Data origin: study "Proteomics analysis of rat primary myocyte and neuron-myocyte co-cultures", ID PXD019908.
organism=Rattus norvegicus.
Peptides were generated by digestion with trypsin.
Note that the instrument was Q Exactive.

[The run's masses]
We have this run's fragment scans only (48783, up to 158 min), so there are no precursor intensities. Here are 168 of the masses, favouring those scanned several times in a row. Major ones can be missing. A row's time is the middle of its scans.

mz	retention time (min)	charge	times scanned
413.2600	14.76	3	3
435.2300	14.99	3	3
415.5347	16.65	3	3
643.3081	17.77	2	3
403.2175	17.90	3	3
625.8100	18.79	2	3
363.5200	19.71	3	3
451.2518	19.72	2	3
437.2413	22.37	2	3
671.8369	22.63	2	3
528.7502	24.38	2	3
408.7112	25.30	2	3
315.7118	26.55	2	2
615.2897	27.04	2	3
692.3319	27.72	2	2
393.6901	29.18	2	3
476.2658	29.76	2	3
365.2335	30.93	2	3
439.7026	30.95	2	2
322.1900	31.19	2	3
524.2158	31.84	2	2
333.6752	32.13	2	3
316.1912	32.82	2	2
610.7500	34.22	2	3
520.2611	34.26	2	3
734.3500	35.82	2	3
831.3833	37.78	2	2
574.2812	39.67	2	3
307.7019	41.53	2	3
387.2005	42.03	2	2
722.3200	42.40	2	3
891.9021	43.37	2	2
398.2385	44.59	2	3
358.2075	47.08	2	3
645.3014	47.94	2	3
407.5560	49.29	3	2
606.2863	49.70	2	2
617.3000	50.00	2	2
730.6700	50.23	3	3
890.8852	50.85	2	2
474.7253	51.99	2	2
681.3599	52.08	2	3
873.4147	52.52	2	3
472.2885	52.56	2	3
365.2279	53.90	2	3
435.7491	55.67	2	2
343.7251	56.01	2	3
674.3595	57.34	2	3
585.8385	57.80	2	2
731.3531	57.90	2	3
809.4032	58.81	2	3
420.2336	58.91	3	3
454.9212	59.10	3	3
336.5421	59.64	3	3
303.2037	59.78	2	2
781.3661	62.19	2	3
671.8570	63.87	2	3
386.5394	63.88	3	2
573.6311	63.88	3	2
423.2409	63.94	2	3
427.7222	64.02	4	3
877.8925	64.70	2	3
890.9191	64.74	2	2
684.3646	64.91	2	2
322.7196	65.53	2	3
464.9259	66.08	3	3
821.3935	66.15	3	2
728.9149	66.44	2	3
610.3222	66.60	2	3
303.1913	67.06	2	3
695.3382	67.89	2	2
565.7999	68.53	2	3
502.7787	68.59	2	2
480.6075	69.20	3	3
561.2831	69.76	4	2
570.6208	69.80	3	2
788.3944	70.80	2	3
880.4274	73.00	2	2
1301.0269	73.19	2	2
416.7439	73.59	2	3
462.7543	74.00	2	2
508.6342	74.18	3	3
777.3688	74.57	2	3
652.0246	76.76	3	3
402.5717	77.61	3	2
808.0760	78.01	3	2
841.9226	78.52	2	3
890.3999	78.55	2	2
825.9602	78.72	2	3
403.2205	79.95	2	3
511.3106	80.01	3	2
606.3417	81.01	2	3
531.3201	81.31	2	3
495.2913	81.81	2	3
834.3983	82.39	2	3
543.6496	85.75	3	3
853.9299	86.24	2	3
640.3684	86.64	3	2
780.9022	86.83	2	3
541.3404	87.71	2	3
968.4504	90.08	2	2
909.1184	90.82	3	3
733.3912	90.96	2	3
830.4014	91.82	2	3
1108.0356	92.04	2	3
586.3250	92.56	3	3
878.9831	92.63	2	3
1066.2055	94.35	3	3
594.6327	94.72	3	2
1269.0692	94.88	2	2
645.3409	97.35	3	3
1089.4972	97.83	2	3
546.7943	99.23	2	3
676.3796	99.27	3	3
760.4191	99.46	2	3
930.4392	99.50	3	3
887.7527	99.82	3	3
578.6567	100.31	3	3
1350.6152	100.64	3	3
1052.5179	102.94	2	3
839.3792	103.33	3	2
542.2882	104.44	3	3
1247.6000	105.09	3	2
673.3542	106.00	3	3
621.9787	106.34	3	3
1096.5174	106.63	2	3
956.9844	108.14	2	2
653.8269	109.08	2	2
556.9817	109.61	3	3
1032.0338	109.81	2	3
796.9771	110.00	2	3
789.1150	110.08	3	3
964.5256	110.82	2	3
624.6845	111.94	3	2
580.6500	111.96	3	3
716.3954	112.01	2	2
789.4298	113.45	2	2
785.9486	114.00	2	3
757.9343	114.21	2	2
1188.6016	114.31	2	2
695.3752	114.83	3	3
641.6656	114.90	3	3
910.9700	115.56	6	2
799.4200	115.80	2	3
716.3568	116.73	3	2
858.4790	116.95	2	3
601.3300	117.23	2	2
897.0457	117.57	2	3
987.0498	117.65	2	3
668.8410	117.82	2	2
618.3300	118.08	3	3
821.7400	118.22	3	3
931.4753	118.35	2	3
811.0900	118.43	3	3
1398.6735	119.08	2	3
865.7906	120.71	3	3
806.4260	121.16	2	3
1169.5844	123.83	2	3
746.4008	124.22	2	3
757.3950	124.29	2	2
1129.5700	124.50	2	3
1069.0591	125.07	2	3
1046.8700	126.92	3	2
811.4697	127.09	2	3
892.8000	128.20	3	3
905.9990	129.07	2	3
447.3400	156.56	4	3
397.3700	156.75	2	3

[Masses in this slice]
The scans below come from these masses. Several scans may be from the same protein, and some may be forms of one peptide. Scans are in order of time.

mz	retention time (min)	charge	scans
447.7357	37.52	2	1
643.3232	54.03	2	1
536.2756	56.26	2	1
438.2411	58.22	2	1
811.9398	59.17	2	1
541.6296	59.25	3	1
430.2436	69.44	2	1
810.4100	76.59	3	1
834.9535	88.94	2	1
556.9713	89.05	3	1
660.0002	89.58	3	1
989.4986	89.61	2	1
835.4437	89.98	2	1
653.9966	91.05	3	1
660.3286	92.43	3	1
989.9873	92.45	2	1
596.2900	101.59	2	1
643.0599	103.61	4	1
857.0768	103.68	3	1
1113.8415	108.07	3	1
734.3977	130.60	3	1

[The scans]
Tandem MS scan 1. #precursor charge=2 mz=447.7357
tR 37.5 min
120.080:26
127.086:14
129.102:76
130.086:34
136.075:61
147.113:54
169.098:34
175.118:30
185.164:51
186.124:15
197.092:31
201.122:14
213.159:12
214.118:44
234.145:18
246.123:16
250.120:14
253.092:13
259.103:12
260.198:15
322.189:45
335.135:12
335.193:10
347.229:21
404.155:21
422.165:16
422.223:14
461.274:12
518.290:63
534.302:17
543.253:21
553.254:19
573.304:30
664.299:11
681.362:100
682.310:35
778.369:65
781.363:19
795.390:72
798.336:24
Call: VNYGNSIK
Estimated confidence: very strong
Other possibilities: n/a
Protein: Beta-galactosidase (Glb1, A6I3N5)
Ions assigned: 147.113 [y_1], 260.198 [y_2], 347.229 [y_3], 461.274 [y_4], 518.290 [y_5], 681.362 [y_6], 795.390 [y_7], 214.118 [b_2], 129.102 [y_1-18], 130.086 [y_1-17], 778.369 [y_7-17], 197.092 [b_2-17], 186.124 [a_2], 201.122 [int SI], 259.103 [int GNS], 335.135 [int NYG], 422.165 [int YGNS], 136.075 [imm(Y)]

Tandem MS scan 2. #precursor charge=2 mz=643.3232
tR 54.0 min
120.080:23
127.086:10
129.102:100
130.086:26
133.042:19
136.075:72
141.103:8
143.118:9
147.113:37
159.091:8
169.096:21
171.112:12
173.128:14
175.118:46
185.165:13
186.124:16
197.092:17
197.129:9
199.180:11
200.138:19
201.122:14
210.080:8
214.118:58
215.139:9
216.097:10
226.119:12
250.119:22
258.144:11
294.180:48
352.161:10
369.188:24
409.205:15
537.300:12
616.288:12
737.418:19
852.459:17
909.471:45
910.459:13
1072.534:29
Compared with scan 1, this peptide measures about 391.18 Da heavier. Recurring here: scan 1's b_2 and y_1. Moved by the same mass: scan 1's y_4 to 852.459 (y_7 here), y_5 to 909.471 (y_8 here), y_6 to 1072.534 (y_9 here).
Call: VNYGN[Deamidated]SIKDFK
Estimated confidence: very strong
Other possibilities: n/a
Protein: Beta-galactosidase (Glb1, A6I3N5)
Ions assigned: 147.113 [y_1], 294.180 [y_2], 409.205 [y_3], 537.300 [y_4], 737.418 [y_6], 852.459 [y_7], 909.471 [y_8], 1072.534 [y_9], 214.118 [b_2], 129.102 [y_1-18], 130.086 [y_1-17], 197.092 [b_2-17], 186.124 [a_2], 173.128 [int SI-28], 201.122 [int SI], 120.080 [imm(F)], 136.075 [imm(Y)]

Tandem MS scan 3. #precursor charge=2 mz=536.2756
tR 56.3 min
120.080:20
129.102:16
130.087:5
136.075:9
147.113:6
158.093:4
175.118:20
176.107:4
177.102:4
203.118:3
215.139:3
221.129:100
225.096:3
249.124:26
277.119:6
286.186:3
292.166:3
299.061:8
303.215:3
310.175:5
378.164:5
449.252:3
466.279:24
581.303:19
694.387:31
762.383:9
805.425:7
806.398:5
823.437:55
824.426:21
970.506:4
Call: TFELDYKR
Estimated confidence: very strong
Other possibilities: n/a
Protein: Beta-galactosidase (Glb1, A6I3N5)
Ions assigned: 175.118 [y_1], 303.215 [y_2], 466.279 [y_3], 581.303 [y_4], 694.387 [y_5], 823.437 [y_6], 970.506 [y_7], 249.124 [b_2], 378.164 [b_3], 158.093 [y_1-17], 286.186 [y_2-17], 449.252 [y_3-17], 805.425 [y_6-18], 806.398 [y_6-17], 221.129 [a_2], 277.119 [int FE], 292.166 [int YK], 120.080 [imm(F)], 136.075 [imm(Y)]

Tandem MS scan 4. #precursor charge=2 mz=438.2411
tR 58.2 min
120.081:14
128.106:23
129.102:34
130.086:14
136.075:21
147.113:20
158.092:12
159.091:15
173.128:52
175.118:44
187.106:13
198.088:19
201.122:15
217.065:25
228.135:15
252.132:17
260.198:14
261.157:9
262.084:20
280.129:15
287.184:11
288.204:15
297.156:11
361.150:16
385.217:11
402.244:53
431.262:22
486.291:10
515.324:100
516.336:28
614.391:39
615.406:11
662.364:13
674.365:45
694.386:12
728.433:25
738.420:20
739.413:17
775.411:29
Call: M[Oxidation]NVLNIR
Estimated confidence: very strong
Other possibilities: n/a
Protein: Beta-galactosidase (Glb1, A6I3N5)
Ions assigned: 175.118 [y_1], 288.204 [y_2], 402.244 [y_3], 515.324 [y_4], 614.391 [y_5], 728.433 [y_6], 262.084 [b_2], 361.150 [b_3], 158.092 [y_1-17], 385.217 [y_3-17], 297.156 [b_3-64]

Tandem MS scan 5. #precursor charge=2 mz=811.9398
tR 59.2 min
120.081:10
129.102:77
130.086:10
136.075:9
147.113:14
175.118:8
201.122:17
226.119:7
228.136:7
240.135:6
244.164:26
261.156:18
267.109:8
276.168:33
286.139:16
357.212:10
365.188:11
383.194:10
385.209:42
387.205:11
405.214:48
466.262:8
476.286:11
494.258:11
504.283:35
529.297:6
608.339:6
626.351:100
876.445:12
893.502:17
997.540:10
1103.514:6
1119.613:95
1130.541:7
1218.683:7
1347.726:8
Call: FKEVPEGPIPPSTPK
Estimated confidence: very strong
Other possibilities: n/a
Protein: Beta-galactosidase (Glb1, A6I3N5)
Ions assigned: 147.113 [y_1], 244.164 [y_2], 529.297 [y_5], 626.351 [y_6], 893.502 [y_9], 1119.613 [y_11], 1218.683 [y_12], 1347.726 [y_13], 276.168 [b_2], 405.214 [b_3], 504.283 [b_4], 997.540 [b_9], 129.102 [y_1-18], 130.086 [y_1-17], 608.339 [y_6-18], 387.205 [b_3-18], 476.286 [a_4], 286.139 [int PST], 357.212 [int KEV], 383.194 [int VPEG], 494.258 [int PEGPI], 120.081 [imm(F)]

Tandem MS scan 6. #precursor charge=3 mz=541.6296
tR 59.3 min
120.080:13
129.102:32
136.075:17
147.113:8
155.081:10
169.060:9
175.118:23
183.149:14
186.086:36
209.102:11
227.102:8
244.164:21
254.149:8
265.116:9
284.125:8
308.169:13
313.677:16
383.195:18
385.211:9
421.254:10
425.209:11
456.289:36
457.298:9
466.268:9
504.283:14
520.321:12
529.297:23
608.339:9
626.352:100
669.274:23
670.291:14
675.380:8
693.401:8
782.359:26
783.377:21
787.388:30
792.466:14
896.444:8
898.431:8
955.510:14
The same neutral mass as scan 5, in a different charge state and at about the same time. The peaks in common include scan 5's b_4, y_1, y_2, y_5 and y_6.
Call: FKEVPEGPIPPSTPK
Estimated confidence: strong
Other possibilities: n/a
Protein: Beta-galactosidase (Glb1, A6I3N5)
Ions assigned: 147.113 [y_1], 244.164 [y_2], 529.297 [y_5], 626.352 [y_6], 313.677 [y_6^2], 504.283 [b_4], 787.388 [b_7], 129.102 [y_1-18], 608.339 [y_6-18], 284.125 [int PEG], 383.195 [int VPEG], 120.080 [imm(F)]

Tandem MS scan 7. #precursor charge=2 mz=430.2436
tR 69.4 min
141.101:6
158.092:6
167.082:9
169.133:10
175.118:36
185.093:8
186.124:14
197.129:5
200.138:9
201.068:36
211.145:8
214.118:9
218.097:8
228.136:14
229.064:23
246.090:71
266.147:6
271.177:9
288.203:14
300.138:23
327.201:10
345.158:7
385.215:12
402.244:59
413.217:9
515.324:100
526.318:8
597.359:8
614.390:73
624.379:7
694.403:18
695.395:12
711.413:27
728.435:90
Compared with scan 4, the neutral mass is about 16.00 Da lighter. The peaks in common include that scan's y_1, y_2, y_3, y_4, y_5 and y_6. Shifted by that mass: that scan's b_2 to 246.090, b_3 to 345.158.
Call: MNVLNIR
Estimated confidence: very strong
Other possibilities: n/a
Protein: Beta-galactosidase (Glb1, A6I3N5)
Ions assigned: 175.118 [y_1], 288.203 [y_2], 402.244 [y_3], 515.324 [y_4], 614.390 [y_5], 728.435 [y_6], 246.090 [b_2], 345.158 [b_3], 158.092 [y_1-17], 271.177 [y_2-17], 385.215 [y_3-17], 597.359 [y_5-17], 711.413 [y_6-17], 229.064 [b_2-17], 218.097 [a_2], 186.124 [int NV-28], 214.118 [int NV], 327.201 [int NVL]

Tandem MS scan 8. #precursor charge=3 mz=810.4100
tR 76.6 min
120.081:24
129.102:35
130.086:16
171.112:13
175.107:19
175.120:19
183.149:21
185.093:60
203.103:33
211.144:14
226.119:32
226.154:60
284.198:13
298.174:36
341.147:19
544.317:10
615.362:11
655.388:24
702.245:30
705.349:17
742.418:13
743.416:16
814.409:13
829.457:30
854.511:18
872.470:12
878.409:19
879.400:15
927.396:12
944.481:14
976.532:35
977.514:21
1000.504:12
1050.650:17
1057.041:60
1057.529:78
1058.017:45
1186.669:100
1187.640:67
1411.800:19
Call: TTLPQDC[Carbamidomethyl]SNPKPIFSSPINGVR via the M+1 peak
Estimated confidence: moderate
Other possibilities: TTLPQ[Deamidated]DC[Carbamidomethyl]SNPKPIFSSPINGVR (very weak)
Deamidation and a 13C precursor both add about 1 Da.
Protein: Beta-galactosidase (Glb1, A6I3N5)
Ions assigned under the best match: 175.120 [y_1], 655.388 [y_6], 742.418 [y_7], 829.457 [y_8], 976.532 [y_9], 1186.669 [y_11], 1411.800 [y_13], 944.481 [y_17^2], 1057.041 [y_19^2], 203.103 [b_2], 185.093 [b_2-18], 298.174 [b_3-18], 878.409 [b_16-18^2], 175.107 [a_2], 183.149 [int LP-28], 211.144 [int LP], 226.119 [int PQ], 341.147 [int PQD], 120.081 [imm(F)], 743.416 [y_7 iso1]

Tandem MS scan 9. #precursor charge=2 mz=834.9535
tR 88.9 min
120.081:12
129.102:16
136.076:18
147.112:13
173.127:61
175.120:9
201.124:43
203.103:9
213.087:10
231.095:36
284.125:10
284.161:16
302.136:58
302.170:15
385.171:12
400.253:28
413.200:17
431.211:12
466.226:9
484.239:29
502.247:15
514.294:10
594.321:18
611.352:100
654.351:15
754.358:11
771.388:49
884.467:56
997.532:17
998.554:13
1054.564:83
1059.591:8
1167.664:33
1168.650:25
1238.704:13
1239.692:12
Call: TVTEALGILC[Carbamidomethyl]PNGPVK
Estimated confidence: very strong
Other possibilities: n/a
Protein: Beta-galactosidase (Glb1, A6I3N5)
Ions assigned: 147.112 [y_1], 400.253 [y_4], 514.294 [y_5], 611.352 [y_6], 771.388 [y_7], 884.467 [y_8], 997.532 [y_9], 1054.564 [y_10], 1167.664 [y_11], 1238.704 [y_12], 201.124 [b_2], 302.170 [b_3], 431.211 [b_4], 502.247 [b_5], 129.102 [y_1-18], 594.321 [y_6-17], 754.358 [y_7-17], 284.161 [b_3-18], 413.200 [b_4-18], 484.239 [b_5-18], 654.351 [b_7-18], 173.127 [a_2], 203.103 [int TE-28], 213.087 [int TE-18], 231.095 [int TE], 284.125 [int TEA-18], 302.136 [int TEA]

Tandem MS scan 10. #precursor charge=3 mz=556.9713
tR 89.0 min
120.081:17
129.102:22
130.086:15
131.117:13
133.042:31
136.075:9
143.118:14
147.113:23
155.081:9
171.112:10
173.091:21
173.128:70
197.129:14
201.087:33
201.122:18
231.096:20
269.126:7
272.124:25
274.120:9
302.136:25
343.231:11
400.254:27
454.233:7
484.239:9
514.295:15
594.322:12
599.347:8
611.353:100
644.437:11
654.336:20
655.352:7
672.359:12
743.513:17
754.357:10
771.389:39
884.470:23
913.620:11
The same neutral mass as scan 9, at another charge and at about the same time. The peaks in common include scan 9's b_2, y_1, y_4, y_5, y_6, y_7 and y_8.
Call: TVTEALGILC[Carbamidomethyl]PNGPVK
Estimated confidence: very strong
Other possibilities: n/a
Protein: Beta-galactosidase (Glb1, A6I3N5)
Ions assigned: 147.113 [y_1], 343.231 [y_3], 400.254 [y_4], 514.295 [y_5], 611.353 [y_6], 771.389 [y_7], 884.470 [y_8], 201.122 [b_2], 672.359 [b_7], 129.102 [y_1-18], 130.086 [y_1-17], 594.322 [y_6-17], 754.357 [y_7-17], 484.239 [b_5-18], 654.336 [b_7-18], 173.128 [a_2], 143.118 [int LG-28], 155.081 [int GP], 171.112 [int LG], 173.091 [int EA-28], 197.129 [int PV], 201.087 [int EA], 231.096 [int TE], 269.126 [int PNG], 274.120 [int LC[Carbamidomethyl]], 302.136 [int TEA], 133.042 [imm(C(cam))]

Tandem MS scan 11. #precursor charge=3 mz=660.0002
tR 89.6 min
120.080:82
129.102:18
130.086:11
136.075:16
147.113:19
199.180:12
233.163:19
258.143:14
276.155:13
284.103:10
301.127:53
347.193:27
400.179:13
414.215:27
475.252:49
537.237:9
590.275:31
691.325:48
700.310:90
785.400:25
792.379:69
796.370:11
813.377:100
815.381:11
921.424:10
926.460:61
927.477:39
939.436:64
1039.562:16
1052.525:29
Call: YHLGNDIILFTTDGAAEK
Estimated confidence: very strong
Other possibilities: n/a
Protein: Beta-galactosidase (Glb1, A6I3N5)
Ions assigned: 147.113 [y_1], 276.155 [y_2], 347.193 [y_3], 475.252 [y_5], 590.275 [y_6], 691.325 [y_7], 792.379 [y_8], 939.436 [y_9], 1052.525 [y_10], 301.127 [b_2], 414.215 [b_3], 700.310 [b_6], 813.377 [b_7], 926.460 [b_8], 1039.562 [b_9], 129.102 [y_1-18], 130.086 [y_1-17], 258.143 [y_2-18], 921.424 [y_9-18], 796.370 [b_7-17], 120.080 [imm(F)], 136.075 [imm(Y)]

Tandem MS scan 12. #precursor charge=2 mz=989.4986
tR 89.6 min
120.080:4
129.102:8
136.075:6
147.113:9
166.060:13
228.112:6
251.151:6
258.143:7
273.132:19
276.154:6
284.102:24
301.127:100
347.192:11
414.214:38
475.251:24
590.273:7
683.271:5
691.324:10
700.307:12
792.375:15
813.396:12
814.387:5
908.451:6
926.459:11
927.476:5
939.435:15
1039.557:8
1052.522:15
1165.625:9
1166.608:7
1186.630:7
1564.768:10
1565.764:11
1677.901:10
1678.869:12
The same neutral mass as scan 11, at another charge and at about the same time. Shared peaks include that scan's y_2, y_3, y_5, y_6, y_7, y_8, y_9 and y_10.
Call: YHLGNDIILFTTDGAAEK
Estimated confidence: very strong
Other possibilities: n/a
Protein: Beta-galactosidase (Glb1, A6I3N5)
Ions assigned: 147.113 [y_1], 276.154 [y_2], 347.192 [y_3], 475.251 [y_5], 590.273 [y_6], 691.324 [y_7], 792.375 [y_8], 939.435 [y_9], 1052.522 [y_10], 1165.625 [y_11], 1564.768 [y_15], 1677.901 [y_16], 301.127 [b_2], 414.214 [b_3], 700.307 [b_6], 813.396 [b_7], 926.459 [b_8], 1039.557 [b_9], 1186.630 [b_10], 129.102 [y_1-18], 258.143 [y_2-18], 683.271 [b_6-17], 908.451 [b_8-18], 273.132 [a_2], 251.151 [int HL], 120.080 [imm(F)], 136.075 [imm(Y)], 1565.764 [y_15 iso1]

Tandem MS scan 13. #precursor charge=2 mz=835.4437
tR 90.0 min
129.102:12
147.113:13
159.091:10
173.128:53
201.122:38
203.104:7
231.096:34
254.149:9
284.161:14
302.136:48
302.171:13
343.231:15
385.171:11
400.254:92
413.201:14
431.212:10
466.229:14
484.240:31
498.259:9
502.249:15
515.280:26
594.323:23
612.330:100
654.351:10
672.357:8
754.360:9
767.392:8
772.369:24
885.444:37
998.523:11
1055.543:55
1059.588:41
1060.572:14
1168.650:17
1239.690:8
Relative to scan 9, this peptide measures about 0.98 Da heavier. Shared peaks include scan 9's b_2, b_3, b_4, b_5, y_1 and y_4. Moved by the same mass: scan 9's y_5 to 515.280, y_6 to 612.330, y_7 to 772.369, y_8 to 885.444, y_9 to 998.523.
Call: TVTEALGILC[Carbamidomethyl]PN[Deamidated]GPVK
Estimated confidence: very strong
Other possibilities: n/a
Protein: Beta-galactosidase (Glb1, A6I3N5)
Ions assigned: 147.113 [y_1], 343.231 [y_3], 400.254 [y_4], 515.280 [y_5], 612.330 [y_6], 772.369 [y_7], 885.444 [y_8], 998.523 [y_9], 1055.543 [y_10], 1168.650 [y_11], 1239.690 [y_12], 201.122 [b_2], 302.171 [b_3], 431.212 [b_4], 502.249 [b_5], 672.357 [b_7], 129.102 [y_1-18], 498.259 [y_5-17], 284.161 [b_3-18], 413.201 [b_4-18], 484.240 [b_5-18], 654.351 [b_7-18], 173.128 [a_2], 203.104 [int TE-28], 231.096 [int TE], 254.149 [int GPV], 302.136 [int TEA], 466.229 [int PN[Deamidated]GPV]

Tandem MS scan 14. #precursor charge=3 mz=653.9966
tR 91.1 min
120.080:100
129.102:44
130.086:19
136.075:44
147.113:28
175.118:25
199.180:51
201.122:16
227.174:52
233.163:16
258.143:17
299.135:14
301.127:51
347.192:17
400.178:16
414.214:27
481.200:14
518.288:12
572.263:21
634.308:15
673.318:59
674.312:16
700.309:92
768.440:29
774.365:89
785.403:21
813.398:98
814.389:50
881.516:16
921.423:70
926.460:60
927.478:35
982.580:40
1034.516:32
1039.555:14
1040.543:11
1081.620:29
Compared with scan 11, the neutral mass is about 18.01 Da lighter. Shared peaks include that scan's b_2, b_3, b_6, b_8, b_9, y_1 and y_3. Shifted by that mass: scan 11's y_6 to 572.263, y_7 to 673.318, y_8 to 774.365, y_9 to 921.423, y_10 to 1034.516.
Call: YHLGNDIILFTTD[Dehydrated]GAAEK
Estimated confidence: strong
Other possibilities: n/a
Protein: Beta-galactosidase (Glb1, A6I3N5)
Ions assigned: 147.113 [y_1], 347.192 [y_3], 572.263 [y_6], 673.318 [y_7], 774.365 [y_8], 921.423 [y_9], 1034.516 [y_10], 301.127 [b_2], 414.214 [b_3], 700.309 [b_6], 813.398 [b_7], 926.460 [b_8], 1039.555 [b_9], 129.102 [y_1-18], 130.086 [y_1-17], 258.143 [y_2-18], 199.180 [int II-28], 227.174 [int II], 120.080 [imm(F)], 136.075 [imm(Y)]

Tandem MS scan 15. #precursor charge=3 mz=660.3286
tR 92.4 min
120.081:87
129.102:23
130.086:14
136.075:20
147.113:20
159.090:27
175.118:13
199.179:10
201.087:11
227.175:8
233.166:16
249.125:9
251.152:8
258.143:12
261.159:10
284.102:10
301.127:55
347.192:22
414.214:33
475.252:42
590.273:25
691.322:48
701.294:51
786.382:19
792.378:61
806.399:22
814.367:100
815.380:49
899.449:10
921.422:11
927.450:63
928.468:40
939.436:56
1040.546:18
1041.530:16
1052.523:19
Against scan 12, the neutral mass is about 0.98 Da heavier. The peaks in common include that scan's y_1, y_3, y_5, y_6, y_7, y_8, y_9 and y_10. Shifted by that mass: that scan's b_6 to 701.294, b_7 to 814.367, b_8 to 927.450, b_9 to 1040.546.
Call: YHLGN[Deamidated]DIILFTTDGAAEK
Estimated confidence: strong
Other possibilities: n/a
Protein: Beta-galactosidase (Glb1, A6I3N5)
Ions assigned: 147.113 [y_1], 347.192 [y_3], 475.252 [y_5], 590.273 [y_6], 691.322 [y_7], 792.378 [y_8], 939.436 [y_9], 1052.523 [y_10], 301.127 [b_2], 414.214 [b_3], 701.294 [b_6], 814.367 [b_7], 927.450 [b_8], 1040.546 [b_9], 129.102 [y_1-18], 130.086 [y_1-17], 258.143 [y_2-18], 921.422 [y_9-18], 899.449 [y_17-18^2], 786.382 [a_7], 199.179 [int II-28], 201.087 [int AE], 227.175 [int II], 233.166 [int LF-28], 249.125 [int FT], 251.152 [int HL], 261.159 [int LF], 120.081 [imm(F)], 136.075 [imm(Y)]

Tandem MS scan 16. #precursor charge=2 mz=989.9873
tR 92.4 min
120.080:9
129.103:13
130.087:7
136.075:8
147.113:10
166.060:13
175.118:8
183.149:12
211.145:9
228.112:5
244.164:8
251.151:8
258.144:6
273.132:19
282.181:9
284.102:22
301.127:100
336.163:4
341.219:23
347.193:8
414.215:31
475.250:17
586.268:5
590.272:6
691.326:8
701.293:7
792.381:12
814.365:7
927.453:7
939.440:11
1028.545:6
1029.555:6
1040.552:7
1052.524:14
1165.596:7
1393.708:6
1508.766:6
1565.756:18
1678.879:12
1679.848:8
Same neutral mass as scan 15, at another charge and at about the same time. Shared peaks include scan 15's y_1, y_3, y_5, y_6, y_7, y_8, y_9 and y_10.
Call: YHLGN[Deamidated]DIILFTTDGAAEK
Estimated confidence: very strong
Other possibilities: n/a
Protein: Beta-galactosidase (Glb1, A6I3N5)
Ions assigned: 147.113 [y_1], 347.193 [y_3], 475.250 [y_5], 590.272 [y_6], 691.326 [y_7], 792.381 [y_8], 939.440 [y_9], 1052.524 [y_10], 1165.596 [y_11], 1393.708 [y_13], 1508.766 [y_14], 1565.756 [y_15], 1678.879 [y_16], 301.127 [b_2], 414.215 [b_3], 586.268 [b_5], 701.293 [b_6], 814.365 [b_7], 927.453 [b_8], 1040.552 [b_9], 129.103 [y_1-18], 130.087 [y_1-17], 258.144 [y_2-18], 273.132 [a_2], 251.151 [int HL], 120.080 [imm(F)], 136.075 [imm(Y)]

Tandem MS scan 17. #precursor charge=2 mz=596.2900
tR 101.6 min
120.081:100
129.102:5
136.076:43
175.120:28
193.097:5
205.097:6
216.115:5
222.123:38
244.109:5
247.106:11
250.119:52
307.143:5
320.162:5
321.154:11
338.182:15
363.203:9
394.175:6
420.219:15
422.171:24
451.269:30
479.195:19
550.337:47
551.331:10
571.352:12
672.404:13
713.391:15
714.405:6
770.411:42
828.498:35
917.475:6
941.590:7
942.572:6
Call: [Gln->pyro-Glu]-QYFGYVLYR
Estimated confidence: strong
Other possibilities: n/a
Protein: Beta-galactosidase (Glb1, A6I3N5)
Ions assigned: 175.120 [y_1], 338.182 [y_2], 451.269 [y_3], 550.337 [y_4], 713.391 [y_5], 770.411 [y_6], 917.475 [y_7], 422.171 [b_3], 479.195 [b_4], 321.154 [y_2-17], 247.106 [a_2], 394.175 [a_3], 205.097 [int FG], 320.162 [int GYV], 120.081 [imm(F)], 136.076 [imm(Y)]

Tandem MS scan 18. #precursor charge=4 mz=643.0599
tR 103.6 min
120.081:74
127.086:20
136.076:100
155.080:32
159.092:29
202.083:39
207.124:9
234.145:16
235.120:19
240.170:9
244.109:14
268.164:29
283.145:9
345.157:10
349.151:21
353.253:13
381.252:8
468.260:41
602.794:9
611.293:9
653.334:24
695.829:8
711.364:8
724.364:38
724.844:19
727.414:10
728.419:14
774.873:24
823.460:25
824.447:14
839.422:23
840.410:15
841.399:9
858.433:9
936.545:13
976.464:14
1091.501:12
Call: GPLINSEFYTGWLDHWGQPHSK
Estimated confidence: very strong
Other possibilities: n/a
Protein: Beta-galactosidase (Glb1, A6I3N5)
Ions assigned: 234.145 [y_2], 468.260 [y_4], 653.334 [y_6], 839.422 [y_7], 976.464 [y_8], 1091.501 [y_9], 602.794 [y_10^2], 695.829 [y_11^2], 774.873 [y_13^2], 155.080 [b_2], 268.164 [b_3], 381.252 [b_4], 711.364 [b_7], 858.433 [b_8], 840.410 [b_8-18], 841.399 [b_8-17], 127.086 [a_2], 240.170 [a_3], 353.253 [a_4], 202.083 [int NS], 207.124 [int PH-28], 235.120 [int PH], 244.109 [int GW], 345.157 [int TGW], 120.081 [imm(F)], 136.076 [imm(Y)], 159.092 [imm(W)]

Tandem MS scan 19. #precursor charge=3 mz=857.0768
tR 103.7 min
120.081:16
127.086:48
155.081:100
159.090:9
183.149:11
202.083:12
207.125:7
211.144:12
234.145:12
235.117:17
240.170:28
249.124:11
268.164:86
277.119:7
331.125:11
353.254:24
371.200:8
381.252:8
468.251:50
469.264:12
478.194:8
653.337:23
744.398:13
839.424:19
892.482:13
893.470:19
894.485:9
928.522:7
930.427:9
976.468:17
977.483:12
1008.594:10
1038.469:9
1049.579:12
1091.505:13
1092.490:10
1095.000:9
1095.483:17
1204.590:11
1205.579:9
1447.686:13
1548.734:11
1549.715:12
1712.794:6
Same neutral mass as scan 18, in a different charge state and at about the same time. Recurring here: scan 18's b_3, b_4, y_2, y_4, y_6, y_7, y_8 and y_9.
Call: GPLINSEFYTGWLDHWGQPHSK
Estimated confidence: very strong
Other possibilities: n/a
Protein: Beta-galactosidase (Glb1, A6I3N5)
Ions assigned: 234.145 [y_2], 371.200 [y_3], 468.251 [y_4], 653.337 [y_6], 839.424 [y_7], 976.468 [y_8], 1091.505 [y_9], 1204.590 [y_10], 1447.686 [y_12], 1548.734 [y_13], 1095.000 [y_18^2], 155.081 [b_2], 268.164 [b_3], 381.252 [b_4], 1712.794 [b_15-18], 127.086 [a_2], 240.170 [a_3], 353.254 [a_4], 183.149 [int PL-28], 202.083 [int NS], 207.125 [int PH-28], 211.144 [int PL], 235.117 [int PH], 249.124 [int EF-28], 277.119 [int EF], 331.125 [int NSE], 478.194 [int NSEF], 120.081 [imm(F)], 159.090 [imm(W)]

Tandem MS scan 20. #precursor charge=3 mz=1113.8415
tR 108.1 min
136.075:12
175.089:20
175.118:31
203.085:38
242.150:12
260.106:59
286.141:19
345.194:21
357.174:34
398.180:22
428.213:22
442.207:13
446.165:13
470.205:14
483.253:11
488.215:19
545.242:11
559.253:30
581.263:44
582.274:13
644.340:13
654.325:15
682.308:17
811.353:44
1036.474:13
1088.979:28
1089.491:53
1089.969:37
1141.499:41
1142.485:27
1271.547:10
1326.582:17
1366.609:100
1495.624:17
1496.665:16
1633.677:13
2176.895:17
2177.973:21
Call: MAGLDAIQTYVPWNFHEPQPGQYDFSGDR
Estimated confidence: strong
Other possibilities: n/a
Protein: Beta-galactosidase (Glb1, A6I3N5)
Ions assigned: 175.118 [y_1], 581.263 [y_5], 1141.499 [y_10], 1366.609 [y_12], 1495.624 [y_13], 1088.979 [y_18^2], 203.085 [b_2], 260.106 [b_3], 488.215 [b_5], 559.253 [b_6], 470.205 [b_5-18], 654.325 [b_7-18], 175.089 [a_2], 242.150 [int IQ], 286.141 [int GLD], 357.174 [int AGLD], 398.180 [int PWN], 428.213 [int DAIQ], 682.308 [int PWNFH], 811.353 [int PWNFHE], 136.075 [imm(Y)], 1089.491 [y_18^2 iso1]

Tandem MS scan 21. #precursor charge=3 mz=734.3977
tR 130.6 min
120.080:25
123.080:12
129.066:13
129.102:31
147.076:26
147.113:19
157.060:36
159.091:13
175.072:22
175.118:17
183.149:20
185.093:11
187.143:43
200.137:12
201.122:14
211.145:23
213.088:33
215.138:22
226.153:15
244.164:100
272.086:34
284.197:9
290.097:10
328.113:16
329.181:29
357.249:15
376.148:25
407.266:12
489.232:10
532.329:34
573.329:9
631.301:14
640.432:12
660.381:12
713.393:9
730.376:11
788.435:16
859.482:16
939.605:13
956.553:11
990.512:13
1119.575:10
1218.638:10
Call: SSDPDYLAAVDKWLAVLLPK
Estimated confidence: strong
Other possibilities: n/a
Protein: Beta-galactosidase (Glb1, A6I3N5)
Ions assigned: 147.113 [y_1], 244.164 [y_2], 357.249 [y_3], 640.432 [y_6], 939.605 [y_8], 956.553 [y_17^2], 175.072 [b_2], 290.097 [b_3], 129.102 [y_1-18], 226.153 [y_2-18], 157.060 [b_2-18], 272.086 [b_3-18], 147.076 [a_2], 284.197 [int LAV], 328.113 [int DPD], 376.148 [int PDY], 489.232 [int PDYL], 159.091 [imm(W)]

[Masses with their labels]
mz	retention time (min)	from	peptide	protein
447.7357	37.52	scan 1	VNYGNSIK	Glb1
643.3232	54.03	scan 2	VNYGN[Deamidated]SIKDFK	Glb1
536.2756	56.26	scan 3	TFELDYKR	Glb1
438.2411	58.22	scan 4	M[Oxidation]NVLNIR	Glb1
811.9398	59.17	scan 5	FKEVPEGPIPPSTPK	Glb1
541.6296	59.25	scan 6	FKEVPEGPIPPSTPK	Glb1
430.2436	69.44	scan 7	MNVLNIR	Glb1
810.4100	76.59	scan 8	TTLPQDC[Carbamidomethyl]SNPKPIFSSPINGVR via the M+1 peak (uncertain)	Glb1
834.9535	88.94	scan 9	TVTEALGILC[Carbamidomethyl]PNGPVK	Glb1
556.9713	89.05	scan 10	TVTEALGILC[Carbamidomethyl]PNGPVK	Glb1
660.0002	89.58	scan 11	YHLGNDIILFTTDGAAEK	Glb1
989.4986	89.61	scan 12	YHLGNDIILFTTDGAAEK	Glb1
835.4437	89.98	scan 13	TVTEALGILC[Carbamidomethyl]PN[Deamidated]GPVK	Glb1
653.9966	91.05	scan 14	YHLGNDIILFTTD[Dehydrated]GAAEK	Glb1
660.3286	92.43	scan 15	YHLGN[Deamidated]DIILFTTDGAAEK	Glb1
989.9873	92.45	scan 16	YHLGN[Deamidated]DIILFTTDGAAEK	Glb1
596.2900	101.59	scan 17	[Gln->pyro-Glu]-QYFGYVLYR	Glb1
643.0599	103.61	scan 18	GPLINSEFYTGWLDHWGQPHSK	Glb1
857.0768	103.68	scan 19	GPLINSEFYTGWLDHWGQPHSK	Glb1
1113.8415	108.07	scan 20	MAGLDAIQTYVPWNFHEPQPGQYDFSGDR	Glb1
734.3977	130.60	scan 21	SSDPDYLAAVDKWLAVLLPK	Glb1

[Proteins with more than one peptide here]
- Scans 1, 2, 3, 4, 5, 6, 7, 8, 9, 10, 11, 12, 13, 14, 15, 16, 17, 18, 19, 20 and 21: 12 peptides of Beta-galactosidase (Glb1, A6I3N5). These scans cover residues 32-39, 75-103, 150-169, 210-227, 263-284, 358-372, 385-400, 412-442, 462-468 and 485-495 of its 647 residues.